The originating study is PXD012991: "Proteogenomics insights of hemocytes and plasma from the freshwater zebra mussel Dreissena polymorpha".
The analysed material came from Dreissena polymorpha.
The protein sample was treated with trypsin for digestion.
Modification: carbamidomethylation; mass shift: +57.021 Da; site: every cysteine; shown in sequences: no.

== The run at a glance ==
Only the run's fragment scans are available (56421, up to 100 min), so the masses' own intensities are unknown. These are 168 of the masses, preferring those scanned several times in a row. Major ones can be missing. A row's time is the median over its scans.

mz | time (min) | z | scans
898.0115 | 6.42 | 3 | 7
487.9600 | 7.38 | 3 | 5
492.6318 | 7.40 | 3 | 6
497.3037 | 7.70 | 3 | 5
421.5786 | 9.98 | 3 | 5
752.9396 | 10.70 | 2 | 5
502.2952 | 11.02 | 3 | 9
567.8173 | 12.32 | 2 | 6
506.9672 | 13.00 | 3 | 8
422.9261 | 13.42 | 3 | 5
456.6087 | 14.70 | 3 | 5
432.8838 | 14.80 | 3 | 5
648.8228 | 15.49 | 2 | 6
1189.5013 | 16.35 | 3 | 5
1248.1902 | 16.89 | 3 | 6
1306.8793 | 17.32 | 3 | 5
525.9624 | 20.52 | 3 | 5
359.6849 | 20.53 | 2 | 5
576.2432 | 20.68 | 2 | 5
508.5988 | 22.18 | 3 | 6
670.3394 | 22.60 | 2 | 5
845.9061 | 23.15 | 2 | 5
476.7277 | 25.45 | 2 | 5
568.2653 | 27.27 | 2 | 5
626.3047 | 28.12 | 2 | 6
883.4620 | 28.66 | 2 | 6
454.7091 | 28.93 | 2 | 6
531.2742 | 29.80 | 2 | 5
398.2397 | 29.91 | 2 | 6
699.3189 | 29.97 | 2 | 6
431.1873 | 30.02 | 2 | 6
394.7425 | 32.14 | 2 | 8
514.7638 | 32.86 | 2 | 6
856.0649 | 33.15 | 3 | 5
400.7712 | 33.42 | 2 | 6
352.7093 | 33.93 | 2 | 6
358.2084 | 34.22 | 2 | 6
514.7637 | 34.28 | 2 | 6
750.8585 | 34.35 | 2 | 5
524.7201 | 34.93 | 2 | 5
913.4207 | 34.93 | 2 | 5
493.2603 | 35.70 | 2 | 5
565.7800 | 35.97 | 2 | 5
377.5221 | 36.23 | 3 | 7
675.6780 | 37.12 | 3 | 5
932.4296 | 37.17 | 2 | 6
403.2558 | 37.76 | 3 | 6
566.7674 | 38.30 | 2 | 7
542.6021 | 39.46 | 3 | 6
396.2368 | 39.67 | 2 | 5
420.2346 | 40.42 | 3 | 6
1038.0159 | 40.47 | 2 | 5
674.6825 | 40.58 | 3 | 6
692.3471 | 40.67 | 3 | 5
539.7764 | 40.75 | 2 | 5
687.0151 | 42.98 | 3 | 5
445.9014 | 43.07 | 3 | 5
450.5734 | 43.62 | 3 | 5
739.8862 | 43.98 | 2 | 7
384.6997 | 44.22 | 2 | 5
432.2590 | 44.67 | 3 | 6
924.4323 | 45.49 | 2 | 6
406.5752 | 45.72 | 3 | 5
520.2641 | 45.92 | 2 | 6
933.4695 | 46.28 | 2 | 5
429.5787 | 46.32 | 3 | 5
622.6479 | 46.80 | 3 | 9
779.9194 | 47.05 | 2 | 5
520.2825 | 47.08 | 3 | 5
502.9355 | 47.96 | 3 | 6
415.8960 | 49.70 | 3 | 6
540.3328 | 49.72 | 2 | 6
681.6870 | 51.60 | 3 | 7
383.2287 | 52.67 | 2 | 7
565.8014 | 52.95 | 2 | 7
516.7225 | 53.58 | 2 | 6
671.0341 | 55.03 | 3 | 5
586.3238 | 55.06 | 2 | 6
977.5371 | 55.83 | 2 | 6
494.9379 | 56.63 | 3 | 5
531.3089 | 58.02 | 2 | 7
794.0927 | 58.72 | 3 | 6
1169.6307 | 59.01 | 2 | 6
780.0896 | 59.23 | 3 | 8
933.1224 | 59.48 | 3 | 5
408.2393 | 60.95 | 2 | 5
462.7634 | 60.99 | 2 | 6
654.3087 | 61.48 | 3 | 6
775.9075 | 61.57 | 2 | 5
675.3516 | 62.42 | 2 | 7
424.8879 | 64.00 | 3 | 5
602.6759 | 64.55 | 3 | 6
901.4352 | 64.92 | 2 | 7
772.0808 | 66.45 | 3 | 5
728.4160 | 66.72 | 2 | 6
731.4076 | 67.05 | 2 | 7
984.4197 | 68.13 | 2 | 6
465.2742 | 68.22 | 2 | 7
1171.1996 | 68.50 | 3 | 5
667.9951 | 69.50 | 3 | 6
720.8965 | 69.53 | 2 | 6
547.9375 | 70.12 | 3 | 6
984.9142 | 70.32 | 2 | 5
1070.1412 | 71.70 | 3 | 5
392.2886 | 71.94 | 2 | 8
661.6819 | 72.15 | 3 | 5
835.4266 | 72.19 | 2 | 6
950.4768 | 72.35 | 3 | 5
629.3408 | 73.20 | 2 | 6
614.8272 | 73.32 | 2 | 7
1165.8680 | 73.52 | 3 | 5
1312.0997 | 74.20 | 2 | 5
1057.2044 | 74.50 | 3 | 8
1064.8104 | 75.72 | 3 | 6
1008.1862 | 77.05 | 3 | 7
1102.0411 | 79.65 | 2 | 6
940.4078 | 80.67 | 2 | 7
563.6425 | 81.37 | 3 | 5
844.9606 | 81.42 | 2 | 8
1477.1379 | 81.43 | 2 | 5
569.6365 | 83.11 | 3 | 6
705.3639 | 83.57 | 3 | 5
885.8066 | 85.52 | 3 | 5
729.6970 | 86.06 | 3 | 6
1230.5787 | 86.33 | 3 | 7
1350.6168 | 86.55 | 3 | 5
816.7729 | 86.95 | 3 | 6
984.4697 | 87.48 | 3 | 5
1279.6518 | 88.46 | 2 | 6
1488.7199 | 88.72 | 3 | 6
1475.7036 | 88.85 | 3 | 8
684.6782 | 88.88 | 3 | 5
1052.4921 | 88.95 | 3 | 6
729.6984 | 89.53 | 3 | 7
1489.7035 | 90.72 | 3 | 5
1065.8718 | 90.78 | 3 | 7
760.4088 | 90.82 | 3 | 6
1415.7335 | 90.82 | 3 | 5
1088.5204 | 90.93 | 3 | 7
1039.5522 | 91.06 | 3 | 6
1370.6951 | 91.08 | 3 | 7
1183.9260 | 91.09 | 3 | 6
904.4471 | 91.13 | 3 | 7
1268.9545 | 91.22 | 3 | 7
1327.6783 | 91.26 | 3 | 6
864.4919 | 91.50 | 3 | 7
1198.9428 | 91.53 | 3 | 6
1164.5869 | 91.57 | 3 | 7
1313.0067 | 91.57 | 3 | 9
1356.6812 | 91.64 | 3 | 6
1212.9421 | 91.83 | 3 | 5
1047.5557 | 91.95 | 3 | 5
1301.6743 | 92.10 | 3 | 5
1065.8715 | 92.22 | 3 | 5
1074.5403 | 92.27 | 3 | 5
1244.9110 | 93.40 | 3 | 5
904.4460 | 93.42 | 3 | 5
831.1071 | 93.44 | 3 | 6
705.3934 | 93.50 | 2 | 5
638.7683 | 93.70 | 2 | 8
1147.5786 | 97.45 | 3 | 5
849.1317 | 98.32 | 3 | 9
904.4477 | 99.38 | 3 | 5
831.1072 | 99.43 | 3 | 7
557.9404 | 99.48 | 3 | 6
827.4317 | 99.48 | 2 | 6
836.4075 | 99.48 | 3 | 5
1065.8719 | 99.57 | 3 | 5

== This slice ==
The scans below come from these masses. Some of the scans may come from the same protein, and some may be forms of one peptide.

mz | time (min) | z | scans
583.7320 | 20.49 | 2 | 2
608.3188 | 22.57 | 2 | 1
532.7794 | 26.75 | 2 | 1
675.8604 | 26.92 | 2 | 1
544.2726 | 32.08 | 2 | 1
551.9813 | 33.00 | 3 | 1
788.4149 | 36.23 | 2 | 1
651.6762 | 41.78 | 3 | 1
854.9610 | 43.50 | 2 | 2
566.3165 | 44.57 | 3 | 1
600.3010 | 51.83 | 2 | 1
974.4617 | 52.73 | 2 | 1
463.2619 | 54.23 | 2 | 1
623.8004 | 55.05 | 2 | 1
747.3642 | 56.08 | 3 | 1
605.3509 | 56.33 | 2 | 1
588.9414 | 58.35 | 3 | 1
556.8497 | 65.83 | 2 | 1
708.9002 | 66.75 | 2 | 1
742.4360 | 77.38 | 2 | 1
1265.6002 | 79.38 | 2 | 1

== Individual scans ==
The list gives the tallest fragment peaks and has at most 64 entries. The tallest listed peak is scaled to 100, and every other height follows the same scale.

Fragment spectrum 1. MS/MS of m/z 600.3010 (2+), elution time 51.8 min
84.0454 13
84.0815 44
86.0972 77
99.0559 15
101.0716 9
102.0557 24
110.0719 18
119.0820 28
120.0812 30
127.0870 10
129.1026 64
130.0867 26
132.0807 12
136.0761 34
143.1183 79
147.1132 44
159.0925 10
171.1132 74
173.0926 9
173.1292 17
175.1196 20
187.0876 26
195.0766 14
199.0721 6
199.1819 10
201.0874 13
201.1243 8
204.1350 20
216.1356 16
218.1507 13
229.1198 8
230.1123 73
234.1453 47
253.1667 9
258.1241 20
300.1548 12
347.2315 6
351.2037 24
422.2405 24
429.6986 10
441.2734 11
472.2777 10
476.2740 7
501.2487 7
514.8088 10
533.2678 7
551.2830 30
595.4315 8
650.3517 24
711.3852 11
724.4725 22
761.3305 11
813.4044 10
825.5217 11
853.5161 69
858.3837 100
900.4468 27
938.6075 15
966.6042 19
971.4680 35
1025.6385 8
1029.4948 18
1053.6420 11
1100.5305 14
Assignment: VAESYVEAFGK
Certainty: firm, 99%
Peak assignments: 84.05 = Imm-E-H2O, 84.08 = Imm-K-NH3, 102.06 = Imm-E, 120.08 = Imm-F, 129.10 = y1-H2O, 130.09 = y1-NH3, 136.08 = Imm-Y, 143.12 = a2, 147.11 = y1, 171.11 = b2, 204.14 = y2, 300.15 = b3, 351.20 = y3, 422.24 = y4, 533.27 = y5-H2O, 551.28 = y5, 650.35 = y6, 900.45 = y8, 1029.49 = y9, 1100.53 = y10
Apparently also in the isolation window: TQLPMEYYR (2+, m/z 600.79): 175.12 = y1, 230.11 = b2, 501.25 = y3, 761.33 = y5, 858.38 = y6, 971.47 = y7

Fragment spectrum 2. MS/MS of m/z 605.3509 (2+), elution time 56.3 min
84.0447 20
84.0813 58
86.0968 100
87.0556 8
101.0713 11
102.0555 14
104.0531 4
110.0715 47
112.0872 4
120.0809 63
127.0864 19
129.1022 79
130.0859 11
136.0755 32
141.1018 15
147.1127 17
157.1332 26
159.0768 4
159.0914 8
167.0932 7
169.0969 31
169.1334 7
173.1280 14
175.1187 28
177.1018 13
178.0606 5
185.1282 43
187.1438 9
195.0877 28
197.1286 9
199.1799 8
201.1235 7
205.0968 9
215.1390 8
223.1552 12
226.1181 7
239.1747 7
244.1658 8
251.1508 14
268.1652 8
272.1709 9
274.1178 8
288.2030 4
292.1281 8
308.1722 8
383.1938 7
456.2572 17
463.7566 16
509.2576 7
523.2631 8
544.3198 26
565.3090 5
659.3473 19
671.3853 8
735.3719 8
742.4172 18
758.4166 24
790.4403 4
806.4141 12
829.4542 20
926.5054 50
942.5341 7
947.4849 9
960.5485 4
Assignment: ALVPAVDGIQAR
Certainty: firm, 99%
Peak assignments: 84.04 = Imm-Q-NH3, 86.10 = Imm-L/I, 101.07 = Imm-Q, 112.09 = Imm-R-NH3, 157.13 = a2, 175.12 = y1, 185.13 = b2, 268.17 = int VPA, 383.19 = int PAVD, 463.76 = y9++, 544.32 = y5, 659.35 = y6, 758.42 = y7, 829.45 = y8, 926.51 = y9

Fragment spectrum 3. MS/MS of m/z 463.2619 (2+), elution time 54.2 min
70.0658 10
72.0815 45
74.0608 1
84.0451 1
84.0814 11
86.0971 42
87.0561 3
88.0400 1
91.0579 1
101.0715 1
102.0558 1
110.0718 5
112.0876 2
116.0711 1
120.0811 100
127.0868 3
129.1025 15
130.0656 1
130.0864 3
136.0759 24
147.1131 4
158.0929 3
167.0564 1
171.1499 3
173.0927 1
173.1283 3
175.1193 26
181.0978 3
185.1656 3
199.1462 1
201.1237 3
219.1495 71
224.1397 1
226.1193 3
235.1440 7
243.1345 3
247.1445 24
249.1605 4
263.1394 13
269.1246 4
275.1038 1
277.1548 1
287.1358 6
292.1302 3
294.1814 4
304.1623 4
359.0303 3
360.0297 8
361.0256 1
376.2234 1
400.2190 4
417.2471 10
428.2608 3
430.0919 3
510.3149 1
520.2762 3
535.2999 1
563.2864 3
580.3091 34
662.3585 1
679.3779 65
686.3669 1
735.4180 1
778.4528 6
Assignment: FVVYIER
Certainty: firm, 99%
Peak assignments: 72.08 = Imm-V, 84.05 = Imm-E-H2O, 86.10 = Imm-L/I, 102.06 = Imm-E, 112.09 = Imm-R-NH3, 120.08 = Imm-F, 136.08 = Imm-Y, 158.09 = y1-NH3, 171.15 = int VV-CO, 175.12 = y1, 199.15 = int VV, 219.15 = a2, 235.14 = int VY-CO, 243.13 = int IE, 247.14 = b2, 249.16 = int YI-CO, 263.14 = int VY, 277.15 = int YI, 287.14 = y2-NH3, 304.16 = y2, 376.22 = int VYI, 400.22 = y3-NH3, 417.25 = y3, 563.29 = y4-NH3, 580.31 = y4, 662.36 = y5-NH3, 679.38 = y5, 778.45 = y6

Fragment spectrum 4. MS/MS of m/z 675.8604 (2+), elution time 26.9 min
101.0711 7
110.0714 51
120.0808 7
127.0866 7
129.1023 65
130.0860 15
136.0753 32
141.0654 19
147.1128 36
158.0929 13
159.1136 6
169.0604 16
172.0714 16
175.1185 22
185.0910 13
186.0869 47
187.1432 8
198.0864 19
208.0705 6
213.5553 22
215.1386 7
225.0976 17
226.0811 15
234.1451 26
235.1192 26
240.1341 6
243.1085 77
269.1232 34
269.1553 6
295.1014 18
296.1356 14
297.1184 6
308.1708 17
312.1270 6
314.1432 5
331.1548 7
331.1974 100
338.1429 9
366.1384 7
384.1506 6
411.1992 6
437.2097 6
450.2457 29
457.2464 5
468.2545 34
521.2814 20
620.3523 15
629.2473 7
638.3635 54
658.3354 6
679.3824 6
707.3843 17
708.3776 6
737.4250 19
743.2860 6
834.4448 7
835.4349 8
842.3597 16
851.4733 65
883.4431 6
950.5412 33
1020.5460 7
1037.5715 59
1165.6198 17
Assignment: ANGASVNVGIHPSK
Certainty: firm, 99%
Peak assignments: 110.07 = Imm-H, 129.10 = y1-H2O, 130.09 = y1-NH3, 147.11 = y1, 158.09 = a2, 169.06 = b2-NH3, 172.07 = int NG, 185.09 = int PS, 186.09 = b2, 225.10 = b3-H2O, 226.08 = b3-NH3, 234.15 = y2, 235.12 = int HP, 243.11 = b3, 296.14 = b4-H2O, 297.12 = b4-NH3, 308.17 = int GIH, 314.14 = b4, 331.20 = y3, 384.15 = b5-NH3, 450.25 = y4-H2O, 468.25 = y4, 620.35 = y6-H2O, 638.36 = y6, 737.43 = y7, 834.44 = y8-NH3, 851.47 = y8, 950.54 = y9, 1020.55 = y10-NH3, 1037.57 = y10

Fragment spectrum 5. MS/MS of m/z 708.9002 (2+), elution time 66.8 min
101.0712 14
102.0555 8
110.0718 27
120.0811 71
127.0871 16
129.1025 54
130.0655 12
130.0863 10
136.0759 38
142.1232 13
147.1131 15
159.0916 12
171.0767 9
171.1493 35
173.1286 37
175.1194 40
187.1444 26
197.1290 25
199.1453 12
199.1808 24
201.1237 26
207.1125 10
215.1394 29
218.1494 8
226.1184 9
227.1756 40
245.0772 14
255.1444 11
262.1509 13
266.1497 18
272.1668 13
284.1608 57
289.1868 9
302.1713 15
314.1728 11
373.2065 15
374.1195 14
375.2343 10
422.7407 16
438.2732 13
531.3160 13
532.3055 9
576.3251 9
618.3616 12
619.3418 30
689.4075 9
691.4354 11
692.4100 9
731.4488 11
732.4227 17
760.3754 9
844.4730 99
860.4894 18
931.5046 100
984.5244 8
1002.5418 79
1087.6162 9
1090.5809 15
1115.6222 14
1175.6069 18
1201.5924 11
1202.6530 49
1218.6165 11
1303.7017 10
Assignment: ITSLASPQMILSR
Certainty: firm, 99%
Peak assignments: 101.07 = Imm-Q, 173.13 = int SL-CO, 175.12 = y1, 187.14 = a2, 197.13 = b2-H2O, 199.18 = int IL-CO, 201.12 = int SL, 215.14 = b2, 226.12 = int PQ, 227.18 = int IL, 262.15 = y2, 284.16 = b3-H2O, 302.17 = b3, 373.21 = int TSLA, 375.23 = y3, 422.74 = y7++, 844.47 = y7, 931.50 = y8, 984.52 = y9-H2O, 1002.54 = y9, 1115.62 = y10, 1202.65 = y11, 1303.70 = y12

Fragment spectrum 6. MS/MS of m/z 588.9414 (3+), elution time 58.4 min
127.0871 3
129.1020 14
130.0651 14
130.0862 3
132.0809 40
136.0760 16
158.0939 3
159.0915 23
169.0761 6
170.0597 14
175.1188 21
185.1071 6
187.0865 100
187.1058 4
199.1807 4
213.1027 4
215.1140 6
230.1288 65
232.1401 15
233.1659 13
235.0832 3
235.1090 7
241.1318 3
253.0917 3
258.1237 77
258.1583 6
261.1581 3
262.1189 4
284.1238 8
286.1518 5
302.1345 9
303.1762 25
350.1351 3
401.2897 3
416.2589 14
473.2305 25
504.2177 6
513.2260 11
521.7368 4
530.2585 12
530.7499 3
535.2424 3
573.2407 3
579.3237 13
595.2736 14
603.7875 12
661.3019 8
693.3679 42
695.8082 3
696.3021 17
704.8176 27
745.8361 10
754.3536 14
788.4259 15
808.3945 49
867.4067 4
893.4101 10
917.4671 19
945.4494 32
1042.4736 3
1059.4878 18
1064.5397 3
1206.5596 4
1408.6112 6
Assignment: AWVSDFNHDNYLAGR
Certainty: firm, 99%
Peak assignments: 136.08 = Imm-Y, 158.09 = y1-NH3, 159.09 = Imm-W, 175.12 = y1, 187.11 = int VS, 215.11 = y2-NH3, 230.13 = a2, 232.14 = y2, 253.09 = int HD, 258.12 = b2, 262.12 = int FN, 284.12 = int VSD-H2O, 286.15 = y3-NH3, 302.13 = int VSD, 303.18 = y3, 350.14 = int SDF, 416.26 = y4, 473.23 = y8++, 521.74 = y9-NH3++, 530.26 = y9++, 579.32 = y5, 595.27 = y10-NH3++, 603.79 = y10++, 661.30 = y11++, 693.37 = y6, 695.81 = y12-H2O++, 696.30 = y12-NH3++, 704.82 = y12++, 745.84 = y13-NH3++, 754.35 = y13++, 808.39 = y7, 945.45 = y8, 1042.47 = y9-NH3, 1059.49 = y9, 1206.56 = y10, 1408.61 = y12

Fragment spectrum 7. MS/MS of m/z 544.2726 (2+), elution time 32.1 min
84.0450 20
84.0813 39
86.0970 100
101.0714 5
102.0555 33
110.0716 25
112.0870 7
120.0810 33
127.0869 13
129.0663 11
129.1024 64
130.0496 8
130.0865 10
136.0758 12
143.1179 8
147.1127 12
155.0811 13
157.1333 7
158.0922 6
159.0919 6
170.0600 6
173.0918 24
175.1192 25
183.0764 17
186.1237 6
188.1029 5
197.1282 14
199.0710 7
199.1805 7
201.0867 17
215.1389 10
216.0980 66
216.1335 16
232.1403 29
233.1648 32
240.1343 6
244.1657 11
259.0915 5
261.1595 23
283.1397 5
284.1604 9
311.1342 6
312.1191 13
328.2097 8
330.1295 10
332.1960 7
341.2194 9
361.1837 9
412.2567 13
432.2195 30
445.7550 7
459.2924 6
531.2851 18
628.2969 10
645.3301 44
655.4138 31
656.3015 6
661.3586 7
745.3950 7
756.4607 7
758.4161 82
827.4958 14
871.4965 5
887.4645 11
Assignment: EAEINVAEGR
Certainty: firm, 99%
Peak assignments: 84.05 = Imm-E-H2O, 86.10 = Imm-L/I, 102.06 = a1, 112.09 = Imm-R-NH3, 158.09 = y1-NH3, 173.09 = a2, 175.12 = y1, 183.08 = b2-H2O, 201.09 = b2, 232.14 = y2, 312.12 = b3-H2O, 330.13 = b3, 361.18 = y3, 432.22 = y4, 531.29 = y5, 645.33 = y6, 758.42 = y7, 887.46 = y8
Apparently also in the isolation window: LFATPVSKPK (2+, m/z 544.33): 147.11 = y1, 244.17 = y2, 261.16 = b2, 332.20 = b3, 459.29 = y4, 655.41 = y6, 756.46 = y7, 827.50 = y8

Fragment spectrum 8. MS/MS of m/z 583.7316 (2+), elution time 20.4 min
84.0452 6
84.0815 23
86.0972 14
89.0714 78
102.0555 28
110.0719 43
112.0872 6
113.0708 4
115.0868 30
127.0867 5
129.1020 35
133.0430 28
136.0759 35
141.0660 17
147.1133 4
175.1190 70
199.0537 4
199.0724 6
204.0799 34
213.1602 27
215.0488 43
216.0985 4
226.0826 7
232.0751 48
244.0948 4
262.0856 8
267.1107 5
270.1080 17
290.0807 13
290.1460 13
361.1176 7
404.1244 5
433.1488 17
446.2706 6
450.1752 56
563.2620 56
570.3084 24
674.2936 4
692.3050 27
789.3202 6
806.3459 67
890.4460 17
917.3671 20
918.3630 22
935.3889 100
Assignment: ACENEICDR
Certainty: firm, 99%
Peak assignments: 84.05 = Imm-E-H2O, 86.10 = Imm-L/I, 102.06 = Imm-E, 112.09 = Imm-R-NH3, 133.04 = Imm-C(cam), 175.12 = y1, 204.08 = a2, 216.10 = int EN-CO, 226.08 = int EN-H2O, 232.08 = b2, 244.09 = int EN, 262.09 = int CE-CO, 290.08 = int CE, 290.15 = y2, 361.12 = b3, 404.12 = int CEN, 433.15 = y3-NH3, 450.18 = y3, 563.26 = y4, 674.29 = y5-H2O, 692.31 = y5, 789.32 = y6-NH3, 806.35 = y6, 918.36 = y7-NH3, 935.39 = y7

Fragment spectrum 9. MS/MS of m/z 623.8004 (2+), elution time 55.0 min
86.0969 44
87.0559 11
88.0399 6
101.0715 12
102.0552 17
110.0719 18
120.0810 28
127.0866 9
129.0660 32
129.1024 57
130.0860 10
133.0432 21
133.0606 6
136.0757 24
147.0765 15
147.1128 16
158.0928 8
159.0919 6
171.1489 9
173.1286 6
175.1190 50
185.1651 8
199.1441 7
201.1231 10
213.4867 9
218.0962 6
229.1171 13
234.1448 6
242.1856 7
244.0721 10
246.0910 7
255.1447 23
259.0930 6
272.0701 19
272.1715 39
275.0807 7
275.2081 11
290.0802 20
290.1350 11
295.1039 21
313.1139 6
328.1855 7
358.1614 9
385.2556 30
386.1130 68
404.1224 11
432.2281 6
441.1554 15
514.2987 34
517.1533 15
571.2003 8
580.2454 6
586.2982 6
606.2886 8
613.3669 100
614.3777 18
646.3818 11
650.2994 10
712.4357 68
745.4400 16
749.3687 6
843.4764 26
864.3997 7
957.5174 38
Assignment: ECNMVVEIPR
Certainty: firm, 99%
Peak assignments: 86.10 = Imm-L/I, 87.06 = Imm-N, 102.06 = a1, 133.04 = Imm-C(cam), 158.09 = y1-NH3, 171.15 = int VV-CO, 175.12 = y1, 199.14 = int VV, 201.12 = int VE-CO, 218.10 = int NM-CO, 229.12 = int VE, 246.09 = int NM, 255.14 = y2-NH3, 272.07 = b2-H2O, 272.17 = y2, 275.08 = int CN, 290.08 = b2, 328.19 = int VVE, 385.26 = y3, 386.11 = b3-H2O, 404.12 = b3, 514.30 = y4, 517.15 = b4-H2O, 613.37 = y5, 712.44 = y6, 843.48 = y7, 957.52 = y8

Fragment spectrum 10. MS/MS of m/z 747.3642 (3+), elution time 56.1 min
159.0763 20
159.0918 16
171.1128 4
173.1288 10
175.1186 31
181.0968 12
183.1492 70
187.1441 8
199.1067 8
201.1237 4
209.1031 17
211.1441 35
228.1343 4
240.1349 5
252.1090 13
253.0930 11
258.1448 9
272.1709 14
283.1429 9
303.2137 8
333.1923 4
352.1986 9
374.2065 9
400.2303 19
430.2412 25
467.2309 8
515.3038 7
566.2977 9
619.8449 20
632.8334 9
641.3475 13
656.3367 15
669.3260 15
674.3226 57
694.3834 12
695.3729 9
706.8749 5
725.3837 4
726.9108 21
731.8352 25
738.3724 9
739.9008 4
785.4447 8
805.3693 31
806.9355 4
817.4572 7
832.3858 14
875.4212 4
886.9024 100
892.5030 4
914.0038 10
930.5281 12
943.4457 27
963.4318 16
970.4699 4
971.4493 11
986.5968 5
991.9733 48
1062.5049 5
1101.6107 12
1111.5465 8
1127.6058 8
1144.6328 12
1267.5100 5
Assignment: TGVPIYFDSNGNYRPEGPTR
Certainty: firm, 99%
Peak assignments: 159.08 = b2, 171.11 = int PT-CO, 175.12 = y1, 181.10 = int PT-H2O, 183.15 = int PI-CO, 199.11 = int PT, 211.14 = int PI, 240.13 = b3-H2O, 258.14 = b3, 374.21 = int PIY, 430.24 = y4, 656.34 = y6, 674.32 = y12++, 731.84 = y13++, 805.37 = y14++, 875.42 = b8-H2O, 886.90 = y15++, 943.45 = y16++, 991.97 = y17++

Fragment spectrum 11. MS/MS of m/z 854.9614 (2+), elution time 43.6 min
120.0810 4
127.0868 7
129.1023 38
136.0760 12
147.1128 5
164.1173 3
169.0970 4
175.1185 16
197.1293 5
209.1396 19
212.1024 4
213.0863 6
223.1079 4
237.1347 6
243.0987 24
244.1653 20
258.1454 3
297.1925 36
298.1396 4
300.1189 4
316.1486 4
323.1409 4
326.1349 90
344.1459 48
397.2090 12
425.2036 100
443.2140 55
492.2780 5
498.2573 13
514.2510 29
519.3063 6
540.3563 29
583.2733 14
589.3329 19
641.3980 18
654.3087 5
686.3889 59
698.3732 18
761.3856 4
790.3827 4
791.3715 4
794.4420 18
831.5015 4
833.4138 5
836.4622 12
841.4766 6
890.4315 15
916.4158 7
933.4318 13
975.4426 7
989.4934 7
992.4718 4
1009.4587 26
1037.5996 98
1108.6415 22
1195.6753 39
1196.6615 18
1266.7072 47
Assignment: [Acetyl]-AETVASAPVAETPAKPK
Certainty: firm, 99%
Peak assignments: 129.10 = y1-H2O, 147.11 = y1, 169.10 = int AP, 197.13 = int PV, 243.10 = b2, 244.17 = y2, 258.15 = int VAS, 297.19 = int PAK, 316.15 = a3, 326.13 = b3-H2O, 344.15 = b3, 397.21 = int PVAE, 425.20 = b4-H2O, 443.21 = b4, 498.26 = int PVAET, 514.25 = b5, 519.31 = y10++, 540.36 = y5, 583.27 = b6-H2O, 589.33 = y12-H2O++, 641.40 = y6, 654.31 = b7-H2O, 841.48 = y8, 1037.60 = y10, 1108.64 = y11, 1195.68 = y12, 1266.71 = y13

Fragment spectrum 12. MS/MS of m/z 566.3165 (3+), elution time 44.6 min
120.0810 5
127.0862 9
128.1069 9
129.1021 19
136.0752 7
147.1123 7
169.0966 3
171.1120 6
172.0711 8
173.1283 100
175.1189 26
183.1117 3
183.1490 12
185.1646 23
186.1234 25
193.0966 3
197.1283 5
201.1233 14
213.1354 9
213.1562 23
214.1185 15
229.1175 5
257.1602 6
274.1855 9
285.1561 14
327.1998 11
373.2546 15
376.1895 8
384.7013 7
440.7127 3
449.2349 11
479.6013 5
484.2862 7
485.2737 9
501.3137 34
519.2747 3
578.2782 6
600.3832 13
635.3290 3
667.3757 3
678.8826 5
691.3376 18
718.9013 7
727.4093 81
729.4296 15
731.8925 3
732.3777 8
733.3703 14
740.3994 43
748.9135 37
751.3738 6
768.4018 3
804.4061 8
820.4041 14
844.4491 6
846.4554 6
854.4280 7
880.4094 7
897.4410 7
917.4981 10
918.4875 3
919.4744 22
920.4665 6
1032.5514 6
Assignment: SIPIRK[Carbamyl]DDEVQVVR
Certainty: fair, 70%
Peak assignments: 173.13 = a2, 175.12 = y1, 183.11 = b2-H2O, 201.12 = b2, 257.16 = y2-NH3, 274.19 = y2, 327.20 = int VQV, 373.25 = y3, 484.29 = y4-NH3, 501.31 = y4, 600.38 = y5, 635.33 = y10-NH3++, 729.43 = y6, 740.40 = y12-NH3++, 748.91 = y12++, 768.40 = int PIRK[Carbamyl]DD, 844.45 = y7

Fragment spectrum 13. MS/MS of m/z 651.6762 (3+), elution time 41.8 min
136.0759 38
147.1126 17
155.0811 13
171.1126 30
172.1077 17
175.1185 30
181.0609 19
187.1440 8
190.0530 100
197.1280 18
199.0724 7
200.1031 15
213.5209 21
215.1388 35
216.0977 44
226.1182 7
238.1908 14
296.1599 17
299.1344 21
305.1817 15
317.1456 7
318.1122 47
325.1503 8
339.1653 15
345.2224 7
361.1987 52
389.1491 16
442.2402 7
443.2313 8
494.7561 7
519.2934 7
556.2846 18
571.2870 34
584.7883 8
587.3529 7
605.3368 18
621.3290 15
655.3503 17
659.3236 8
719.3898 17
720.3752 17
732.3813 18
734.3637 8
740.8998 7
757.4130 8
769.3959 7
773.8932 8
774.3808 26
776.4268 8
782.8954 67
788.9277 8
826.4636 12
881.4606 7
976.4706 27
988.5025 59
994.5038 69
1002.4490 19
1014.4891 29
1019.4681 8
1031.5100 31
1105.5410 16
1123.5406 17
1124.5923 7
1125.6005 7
Assignment: not identified

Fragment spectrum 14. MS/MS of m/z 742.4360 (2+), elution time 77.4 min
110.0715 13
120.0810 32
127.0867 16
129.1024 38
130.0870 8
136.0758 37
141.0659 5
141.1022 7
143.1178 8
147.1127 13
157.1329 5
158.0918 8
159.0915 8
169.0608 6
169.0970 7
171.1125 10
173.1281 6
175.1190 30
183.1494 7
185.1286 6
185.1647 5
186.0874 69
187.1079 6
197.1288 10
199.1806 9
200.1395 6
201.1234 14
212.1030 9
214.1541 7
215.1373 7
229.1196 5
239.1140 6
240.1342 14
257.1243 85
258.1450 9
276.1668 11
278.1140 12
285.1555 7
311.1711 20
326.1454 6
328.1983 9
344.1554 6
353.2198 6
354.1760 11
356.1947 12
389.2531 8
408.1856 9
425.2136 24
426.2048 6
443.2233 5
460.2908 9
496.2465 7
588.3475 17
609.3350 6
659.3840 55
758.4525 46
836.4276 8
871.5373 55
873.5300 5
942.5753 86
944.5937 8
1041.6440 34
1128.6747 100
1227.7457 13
Assignment: ANAVSVALVAQALTR
Certainty: firm, 99%
Peak assignments: 143.12 = int AV-CO, 157.13 = int AL-CO, 158.09 = a2, 169.06 = b2-NH3, 169.10 = int VS-H2O, 171.11 = int AV, 175.12 = y1, 185.13 = int AL, 186.09 = b2, 187.11 = int VS, 197.13 = int LT-H2O, 215.14 = int LT, 239.11 = b3-H2O, 240.13 = int AVS-H2O, 257.12 = b3, 258.15 = int AVS, 276.17 = y2, 285.16 = int NAV, 328.20 = a4, 356.19 = b4, 389.25 = y3, 425.21 = b5-H2O, 443.22 = b5, 460.29 = y4, 588.35 = y5, 659.38 = y6, 758.45 = y7, 871.54 = y8, 942.58 = y9, 1041.64 = y10, 1128.67 = y11, 1227.75 = y12

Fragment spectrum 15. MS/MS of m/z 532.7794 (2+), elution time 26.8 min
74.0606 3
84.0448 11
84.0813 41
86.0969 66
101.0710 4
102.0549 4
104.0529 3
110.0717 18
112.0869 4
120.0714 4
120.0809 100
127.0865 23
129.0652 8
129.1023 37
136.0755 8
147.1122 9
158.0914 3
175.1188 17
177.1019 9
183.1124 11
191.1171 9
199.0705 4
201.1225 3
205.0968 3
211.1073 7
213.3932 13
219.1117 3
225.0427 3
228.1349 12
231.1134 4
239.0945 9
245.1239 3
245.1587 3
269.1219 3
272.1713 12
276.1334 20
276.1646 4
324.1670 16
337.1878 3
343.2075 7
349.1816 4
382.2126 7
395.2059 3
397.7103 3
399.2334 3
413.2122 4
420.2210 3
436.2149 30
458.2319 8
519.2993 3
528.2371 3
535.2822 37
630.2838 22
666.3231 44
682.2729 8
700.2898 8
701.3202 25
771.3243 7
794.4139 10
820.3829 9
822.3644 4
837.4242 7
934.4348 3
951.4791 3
Assignment: LNK[Carbamyl]MVSSSR
Certainty: good, 90%
Peak assignments: 86.10 = Imm-L/I, 104.05 = Imm-M, 112.09 = Imm-R-NH3, 158.09 = y1-NH3, 175.12 = y1, 211.11 = b2-NH3, 228.13 = b2, 245.12 = y2-NH3, 349.18 = y3, 382.21 = b3-NH3, 399.23 = b3, 436.21 = y4, 535.28 = y5, 666.32 = y6, 837.42 = y7, 934.43 = y8-NH3

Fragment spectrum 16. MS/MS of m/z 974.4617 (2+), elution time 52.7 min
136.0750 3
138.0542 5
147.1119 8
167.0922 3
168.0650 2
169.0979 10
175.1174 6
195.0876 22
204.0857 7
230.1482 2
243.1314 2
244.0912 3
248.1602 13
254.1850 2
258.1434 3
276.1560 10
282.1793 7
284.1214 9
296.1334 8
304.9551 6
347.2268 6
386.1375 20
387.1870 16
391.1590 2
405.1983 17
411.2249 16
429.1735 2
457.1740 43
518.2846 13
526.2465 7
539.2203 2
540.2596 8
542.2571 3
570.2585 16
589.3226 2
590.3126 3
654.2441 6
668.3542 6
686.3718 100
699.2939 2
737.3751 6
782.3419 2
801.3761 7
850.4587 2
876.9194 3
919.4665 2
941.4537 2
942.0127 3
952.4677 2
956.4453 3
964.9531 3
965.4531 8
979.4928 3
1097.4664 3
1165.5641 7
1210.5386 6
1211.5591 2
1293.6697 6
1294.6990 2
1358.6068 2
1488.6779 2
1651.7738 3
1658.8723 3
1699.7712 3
Assignment: GHTNEDKWEIFNEVTK picked at isotope +1
Certainty: good, 90%
Peak assignments: 147.11 = y1, 167.09 = a2, 195.09 = b2, 230.15 = y2-H2O, 248.16 = y2, 296.13 = b3, 347.23 = y3, 391.16 = int FNE, 539.22 = b5, 590.31 = y5, 654.24 = b6, 737.38 = y6, 782.34 = b7, 850.46 = y7, 876.92 = y14++, 964.95 = prec-H2O++, 965.45 = prec-NH3++, 979.49 = y8, 1097.47 = b9, 1165.56 = y9, 1210.54 = b10, 1293.67 = y10, 1651.77 = y13, 1699.77 = b14

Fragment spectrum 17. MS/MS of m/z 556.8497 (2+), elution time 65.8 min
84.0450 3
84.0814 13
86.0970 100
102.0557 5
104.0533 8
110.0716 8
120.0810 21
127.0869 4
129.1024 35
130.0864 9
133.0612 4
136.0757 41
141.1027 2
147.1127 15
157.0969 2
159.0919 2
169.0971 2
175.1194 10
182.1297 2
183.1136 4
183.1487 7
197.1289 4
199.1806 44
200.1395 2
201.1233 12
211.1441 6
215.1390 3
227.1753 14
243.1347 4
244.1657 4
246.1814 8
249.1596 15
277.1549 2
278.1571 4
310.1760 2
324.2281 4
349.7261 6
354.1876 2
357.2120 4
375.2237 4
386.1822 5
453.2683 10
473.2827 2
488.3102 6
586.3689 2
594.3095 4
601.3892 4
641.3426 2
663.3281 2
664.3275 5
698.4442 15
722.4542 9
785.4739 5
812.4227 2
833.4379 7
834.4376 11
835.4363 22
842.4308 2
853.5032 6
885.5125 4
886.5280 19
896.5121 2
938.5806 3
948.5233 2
Assignment: LLTSPILEVK
Certainty: firm, 99%
Peak assignments: 84.05 = Imm-E-H2O, 84.08 = Imm-K-NH3, 86.10 = Imm-L/I, 102.06 = Imm-E, 129.10 = y1-H2O, 130.09 = y1-NH3, 147.11 = y1, 183.15 = int PI-CO, 197.13 = int LT-H2O, 199.18 = a2, 211.14 = int PI, 215.14 = int LT, 227.18 = b2, 243.13 = int LE, 246.18 = y2, 324.23 = int PIL, 349.73 = y6++, 357.21 = y3-H2O, 375.22 = y3, 453.27 = int PILE, 488.31 = y4, 601.39 = y5, 698.44 = y6, 785.47 = y7, 886.53 = y8

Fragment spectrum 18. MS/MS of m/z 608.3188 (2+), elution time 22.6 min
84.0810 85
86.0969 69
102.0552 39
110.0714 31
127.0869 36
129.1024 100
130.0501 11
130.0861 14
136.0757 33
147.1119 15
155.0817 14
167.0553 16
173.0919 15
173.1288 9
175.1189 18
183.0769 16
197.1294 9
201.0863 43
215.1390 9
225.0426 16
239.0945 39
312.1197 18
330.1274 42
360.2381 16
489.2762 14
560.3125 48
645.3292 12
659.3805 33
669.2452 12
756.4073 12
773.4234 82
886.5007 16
Compared with scan 7, the neutral mass is about 128.09 Da heavier. Recurring here: that scan's b2 and b3. Shifted by that mass: scan 7's y2 to 360.24 (y3 here), y3 to 489.28 (y4 here), y4 to 560.31 (y5 here), y5 to 659.38 (y6 here), y6 to 773.42 (y7 here).
Assignment: EAEINVAEGRK
Certainty: firm, 99%
Peak assignments: 84.08 = Imm-K-NH3, 86.10 = Imm-L/I, 102.06 = a1, 129.10 = y1-H2O, 130.09 = y1-NH3, 147.11 = y1, 173.09 = a2, 183.08 = b2-H2O, 201.09 = b2, 312.12 = b3-H2O, 330.13 = b3, 360.24 = y3, 489.28 = y4, 560.31 = y5, 659.38 = y6, 773.42 = y7, 886.50 = y8

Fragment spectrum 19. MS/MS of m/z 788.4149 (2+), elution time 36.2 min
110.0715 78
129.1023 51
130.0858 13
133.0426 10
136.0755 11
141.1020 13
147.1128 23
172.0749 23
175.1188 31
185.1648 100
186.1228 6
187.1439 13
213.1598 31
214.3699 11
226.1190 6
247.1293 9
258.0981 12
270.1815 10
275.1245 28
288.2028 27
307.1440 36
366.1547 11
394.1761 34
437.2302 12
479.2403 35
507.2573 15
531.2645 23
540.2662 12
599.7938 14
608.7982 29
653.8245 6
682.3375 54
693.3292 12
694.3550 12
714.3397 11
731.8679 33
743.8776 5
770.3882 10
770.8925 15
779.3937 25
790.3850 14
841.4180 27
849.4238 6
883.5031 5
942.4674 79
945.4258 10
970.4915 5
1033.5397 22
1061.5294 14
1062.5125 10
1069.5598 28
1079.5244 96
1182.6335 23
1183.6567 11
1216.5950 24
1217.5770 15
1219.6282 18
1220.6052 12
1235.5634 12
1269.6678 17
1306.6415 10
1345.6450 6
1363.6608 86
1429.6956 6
Assignment: LVGSGEAIRGEISCK
Certainty: firm, 99%
Peak assignments: 129.10 = y1-H2O, 130.09 = y1-NH3, 133.04 = Imm-C(cam), 147.11 = y1, 185.16 = a2, 213.16 = b2, 270.18 = b3, 307.14 = y2, 394.18 = y3, 507.26 = y4, 653.82 = y12++, 682.34 = y13++, 693.33 = y6, 731.87 = y14++, 779.39 = prec-H2O++, 849.42 = y7, 883.50 = b9, 1033.54 = y9, 1069.56 = b11, 1182.63 = b12, 1219.63 = y11, 1269.67 = b13, 1306.64 = y12, 1345.65 = y13-H2O, 1363.66 = y13, 1429.70 = b14

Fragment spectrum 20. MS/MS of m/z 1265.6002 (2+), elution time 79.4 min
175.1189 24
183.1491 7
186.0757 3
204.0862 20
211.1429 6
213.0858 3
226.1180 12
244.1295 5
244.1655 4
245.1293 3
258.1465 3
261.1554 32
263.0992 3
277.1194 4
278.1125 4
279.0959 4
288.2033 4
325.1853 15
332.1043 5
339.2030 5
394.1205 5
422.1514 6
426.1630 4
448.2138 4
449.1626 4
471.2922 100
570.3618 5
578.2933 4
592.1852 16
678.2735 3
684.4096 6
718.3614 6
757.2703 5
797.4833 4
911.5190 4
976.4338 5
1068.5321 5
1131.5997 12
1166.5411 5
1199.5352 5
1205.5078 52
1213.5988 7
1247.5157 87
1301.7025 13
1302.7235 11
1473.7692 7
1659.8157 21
Assignment: ESDYDFIGEGDGLGYNINVPINK picked at isotope +1
Certainty: firm, 99%
Peak assignments: 183.15 = int PI-CO, 211.14 = int PI, 244.13 = y2-NH3, 261.16 = y2, 263.10 = int DF, 278.11 = int YN, 279.10 = int DY, 325.19 = int PIN, 332.10 = b3, 394.12 = int DYD, 426.16 = int YDF, 471.29 = y4, 570.36 = y5, 592.19 = b5-H2O, 684.41 = y6, 757.27 = b6, 797.48 = y7, 911.52 = y8, 1131.60 = y10, 1301.70 = y12, 1473.77 = y14, 1659.82 = y16

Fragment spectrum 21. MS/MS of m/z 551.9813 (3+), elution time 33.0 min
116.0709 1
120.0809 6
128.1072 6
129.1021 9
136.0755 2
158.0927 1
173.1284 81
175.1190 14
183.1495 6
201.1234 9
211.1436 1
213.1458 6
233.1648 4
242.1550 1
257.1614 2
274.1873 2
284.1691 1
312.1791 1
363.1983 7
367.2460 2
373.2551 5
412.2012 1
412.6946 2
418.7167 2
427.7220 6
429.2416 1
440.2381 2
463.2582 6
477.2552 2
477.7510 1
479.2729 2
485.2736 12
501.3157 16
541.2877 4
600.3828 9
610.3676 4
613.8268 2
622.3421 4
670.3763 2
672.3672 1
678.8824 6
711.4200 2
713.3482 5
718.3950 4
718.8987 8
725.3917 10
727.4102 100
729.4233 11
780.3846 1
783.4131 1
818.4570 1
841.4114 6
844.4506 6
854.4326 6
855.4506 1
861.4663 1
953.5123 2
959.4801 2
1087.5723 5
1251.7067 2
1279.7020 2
Assignment: SIPIRKDDEVQVVR
Certainty: firm, 99%
Peak assignments: 158.09 = y1-NH3, 173.13 = a2, 175.12 = y1, 183.15 = int IP-CO, 201.12 = b2, 211.14 = int IP, 257.16 = y2-NH3, 274.19 = y2, 367.25 = int PIR, 373.26 = y3, 463.26 = b8++, 485.27 = y12+++, 501.32 = y4, 600.38 = y5, 610.37 = int PIRKD, 613.83 = y10-NH3++, 622.34 = y10++, 670.38 = y11-NH3++, 678.88 = y11++, 711.42 = y6-H2O, 718.90 = y12-NH3++, 725.39 = int PIRKDD, 727.41 = y12++, 729.42 = y6, 844.45 = y7, 959.48 = y8, 1087.57 = y9

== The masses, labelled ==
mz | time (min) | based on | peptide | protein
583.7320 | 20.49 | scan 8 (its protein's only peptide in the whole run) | ACENEICDR | Uncharacterized protein (A0A9D4KWI6) (rests on one peptide)
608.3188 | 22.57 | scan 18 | EAEINVAEGRK | Band 7 domain-containing protein (A0A9D4KNN3)
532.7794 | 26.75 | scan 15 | LNK[Carbamyl]MVSSSR | KOW domain-containing protein (A0A9D4EW81)
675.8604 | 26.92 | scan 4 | ANGASVNVGIHPSK | KOW domain-containing protein (A0A9D4EW81)
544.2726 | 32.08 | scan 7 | EAEINVAEGR | Band 7 domain-containing protein (A0A9D4KNN3)
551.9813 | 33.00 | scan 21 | SIPIRKDDEVQVVR | KOW domain-containing protein (A0A9D4EW81)
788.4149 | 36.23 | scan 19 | LVGSGEAIRGEISCK | Inorganic pyrophosphatase (A0A9D4LPG1)
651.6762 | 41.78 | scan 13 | not assigned | -
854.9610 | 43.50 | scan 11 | [Acetyl]-AETVASAPVAETPAKPK | NADH dehydrogenase [ubiquinone] iron-sulfur protein 5 (A0A9D4R0R0)
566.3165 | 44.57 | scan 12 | SIPIRK[Carbamyl]DDEVQVVR (uncertain) | KOW domain-containing protein (A0A9D4EW81), if the peptide is right
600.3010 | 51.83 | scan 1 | VAESYVEAFGK | Band 7 domain-containing protein (A0A9D4KNN3)
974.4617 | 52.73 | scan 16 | GHTNEDKWEIFNEVTK picked at isotope +1 | Pyruvate carboxyltransferase domain-containing protein (A0A9D4CZA3)
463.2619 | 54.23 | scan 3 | FVVYIER | KOW domain-containing protein (A0A9D4EW81)
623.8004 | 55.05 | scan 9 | ECNMVVEIPR | Inorganic pyrophosphatase (A0A9D4LPG1)
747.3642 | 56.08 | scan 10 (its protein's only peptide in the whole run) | TGVPIYFDSNGNYRPEGPTR | Uncharacterized protein (A0A9D4BU41) (rests on one peptide)
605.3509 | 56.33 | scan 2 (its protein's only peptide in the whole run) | ALVPAVDGIQAR | Uncharacterized protein (A0A9D4BI20) (rests on one peptide)
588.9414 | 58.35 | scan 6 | AWVSDFNHDNYLAGR | Peptidase M20 dimerisation domain-containing protein (A0A9D4RS62)
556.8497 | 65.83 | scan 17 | LLTSPILEVK | Synembryn-A (A0A9D4MJH0)
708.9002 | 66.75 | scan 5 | ITSLASPQMILSR | Pyruvate carboxyltransferase domain-containing protein (A0A9D4CZA3)
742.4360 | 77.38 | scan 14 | ANAVSVALVAQALTR | Band 7 domain-containing protein (A0A9D4KNN3)
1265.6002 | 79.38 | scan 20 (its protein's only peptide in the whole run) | ESDYDFIGEGDGLGYNINVPINK picked at isotope +1 | Protein deacetylase HDAC6 (A0A9D4MQC0) (rests on one peptide)

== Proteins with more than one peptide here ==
- Scans 1, 7, 14 and 18: 4 peptides of Band 7 domain-containing protein (DPMN_116482, A0A9D4KNN3). These scans cover residues 208-218, 249-263 and 274-284 of its 373 residues.
- Scans 3, 4, 15 and 21: 4 peptides of KOW domain-containing protein (DPMN_166102, A0A9D4EW81). These scans cover residues 3-11, 46-59, 78-84 and 90-103 of its 143 residues. Scan 12 may belong here too.
- Scans 5 and 16: 2 peptides of Pyruvate carboxyltransferase domain-containing protein (DPMN_042806, A0A9D4CZA3). These scans cover residues 49-64 and 363-375 of its 438 residues.
- Scans 9 and 19: 2 peptides of Inorganic pyrophosphatase (DPMN_024284, A0A9D4LPG1). These scans cover residues 44-53 and 231-245 of its 292 residues.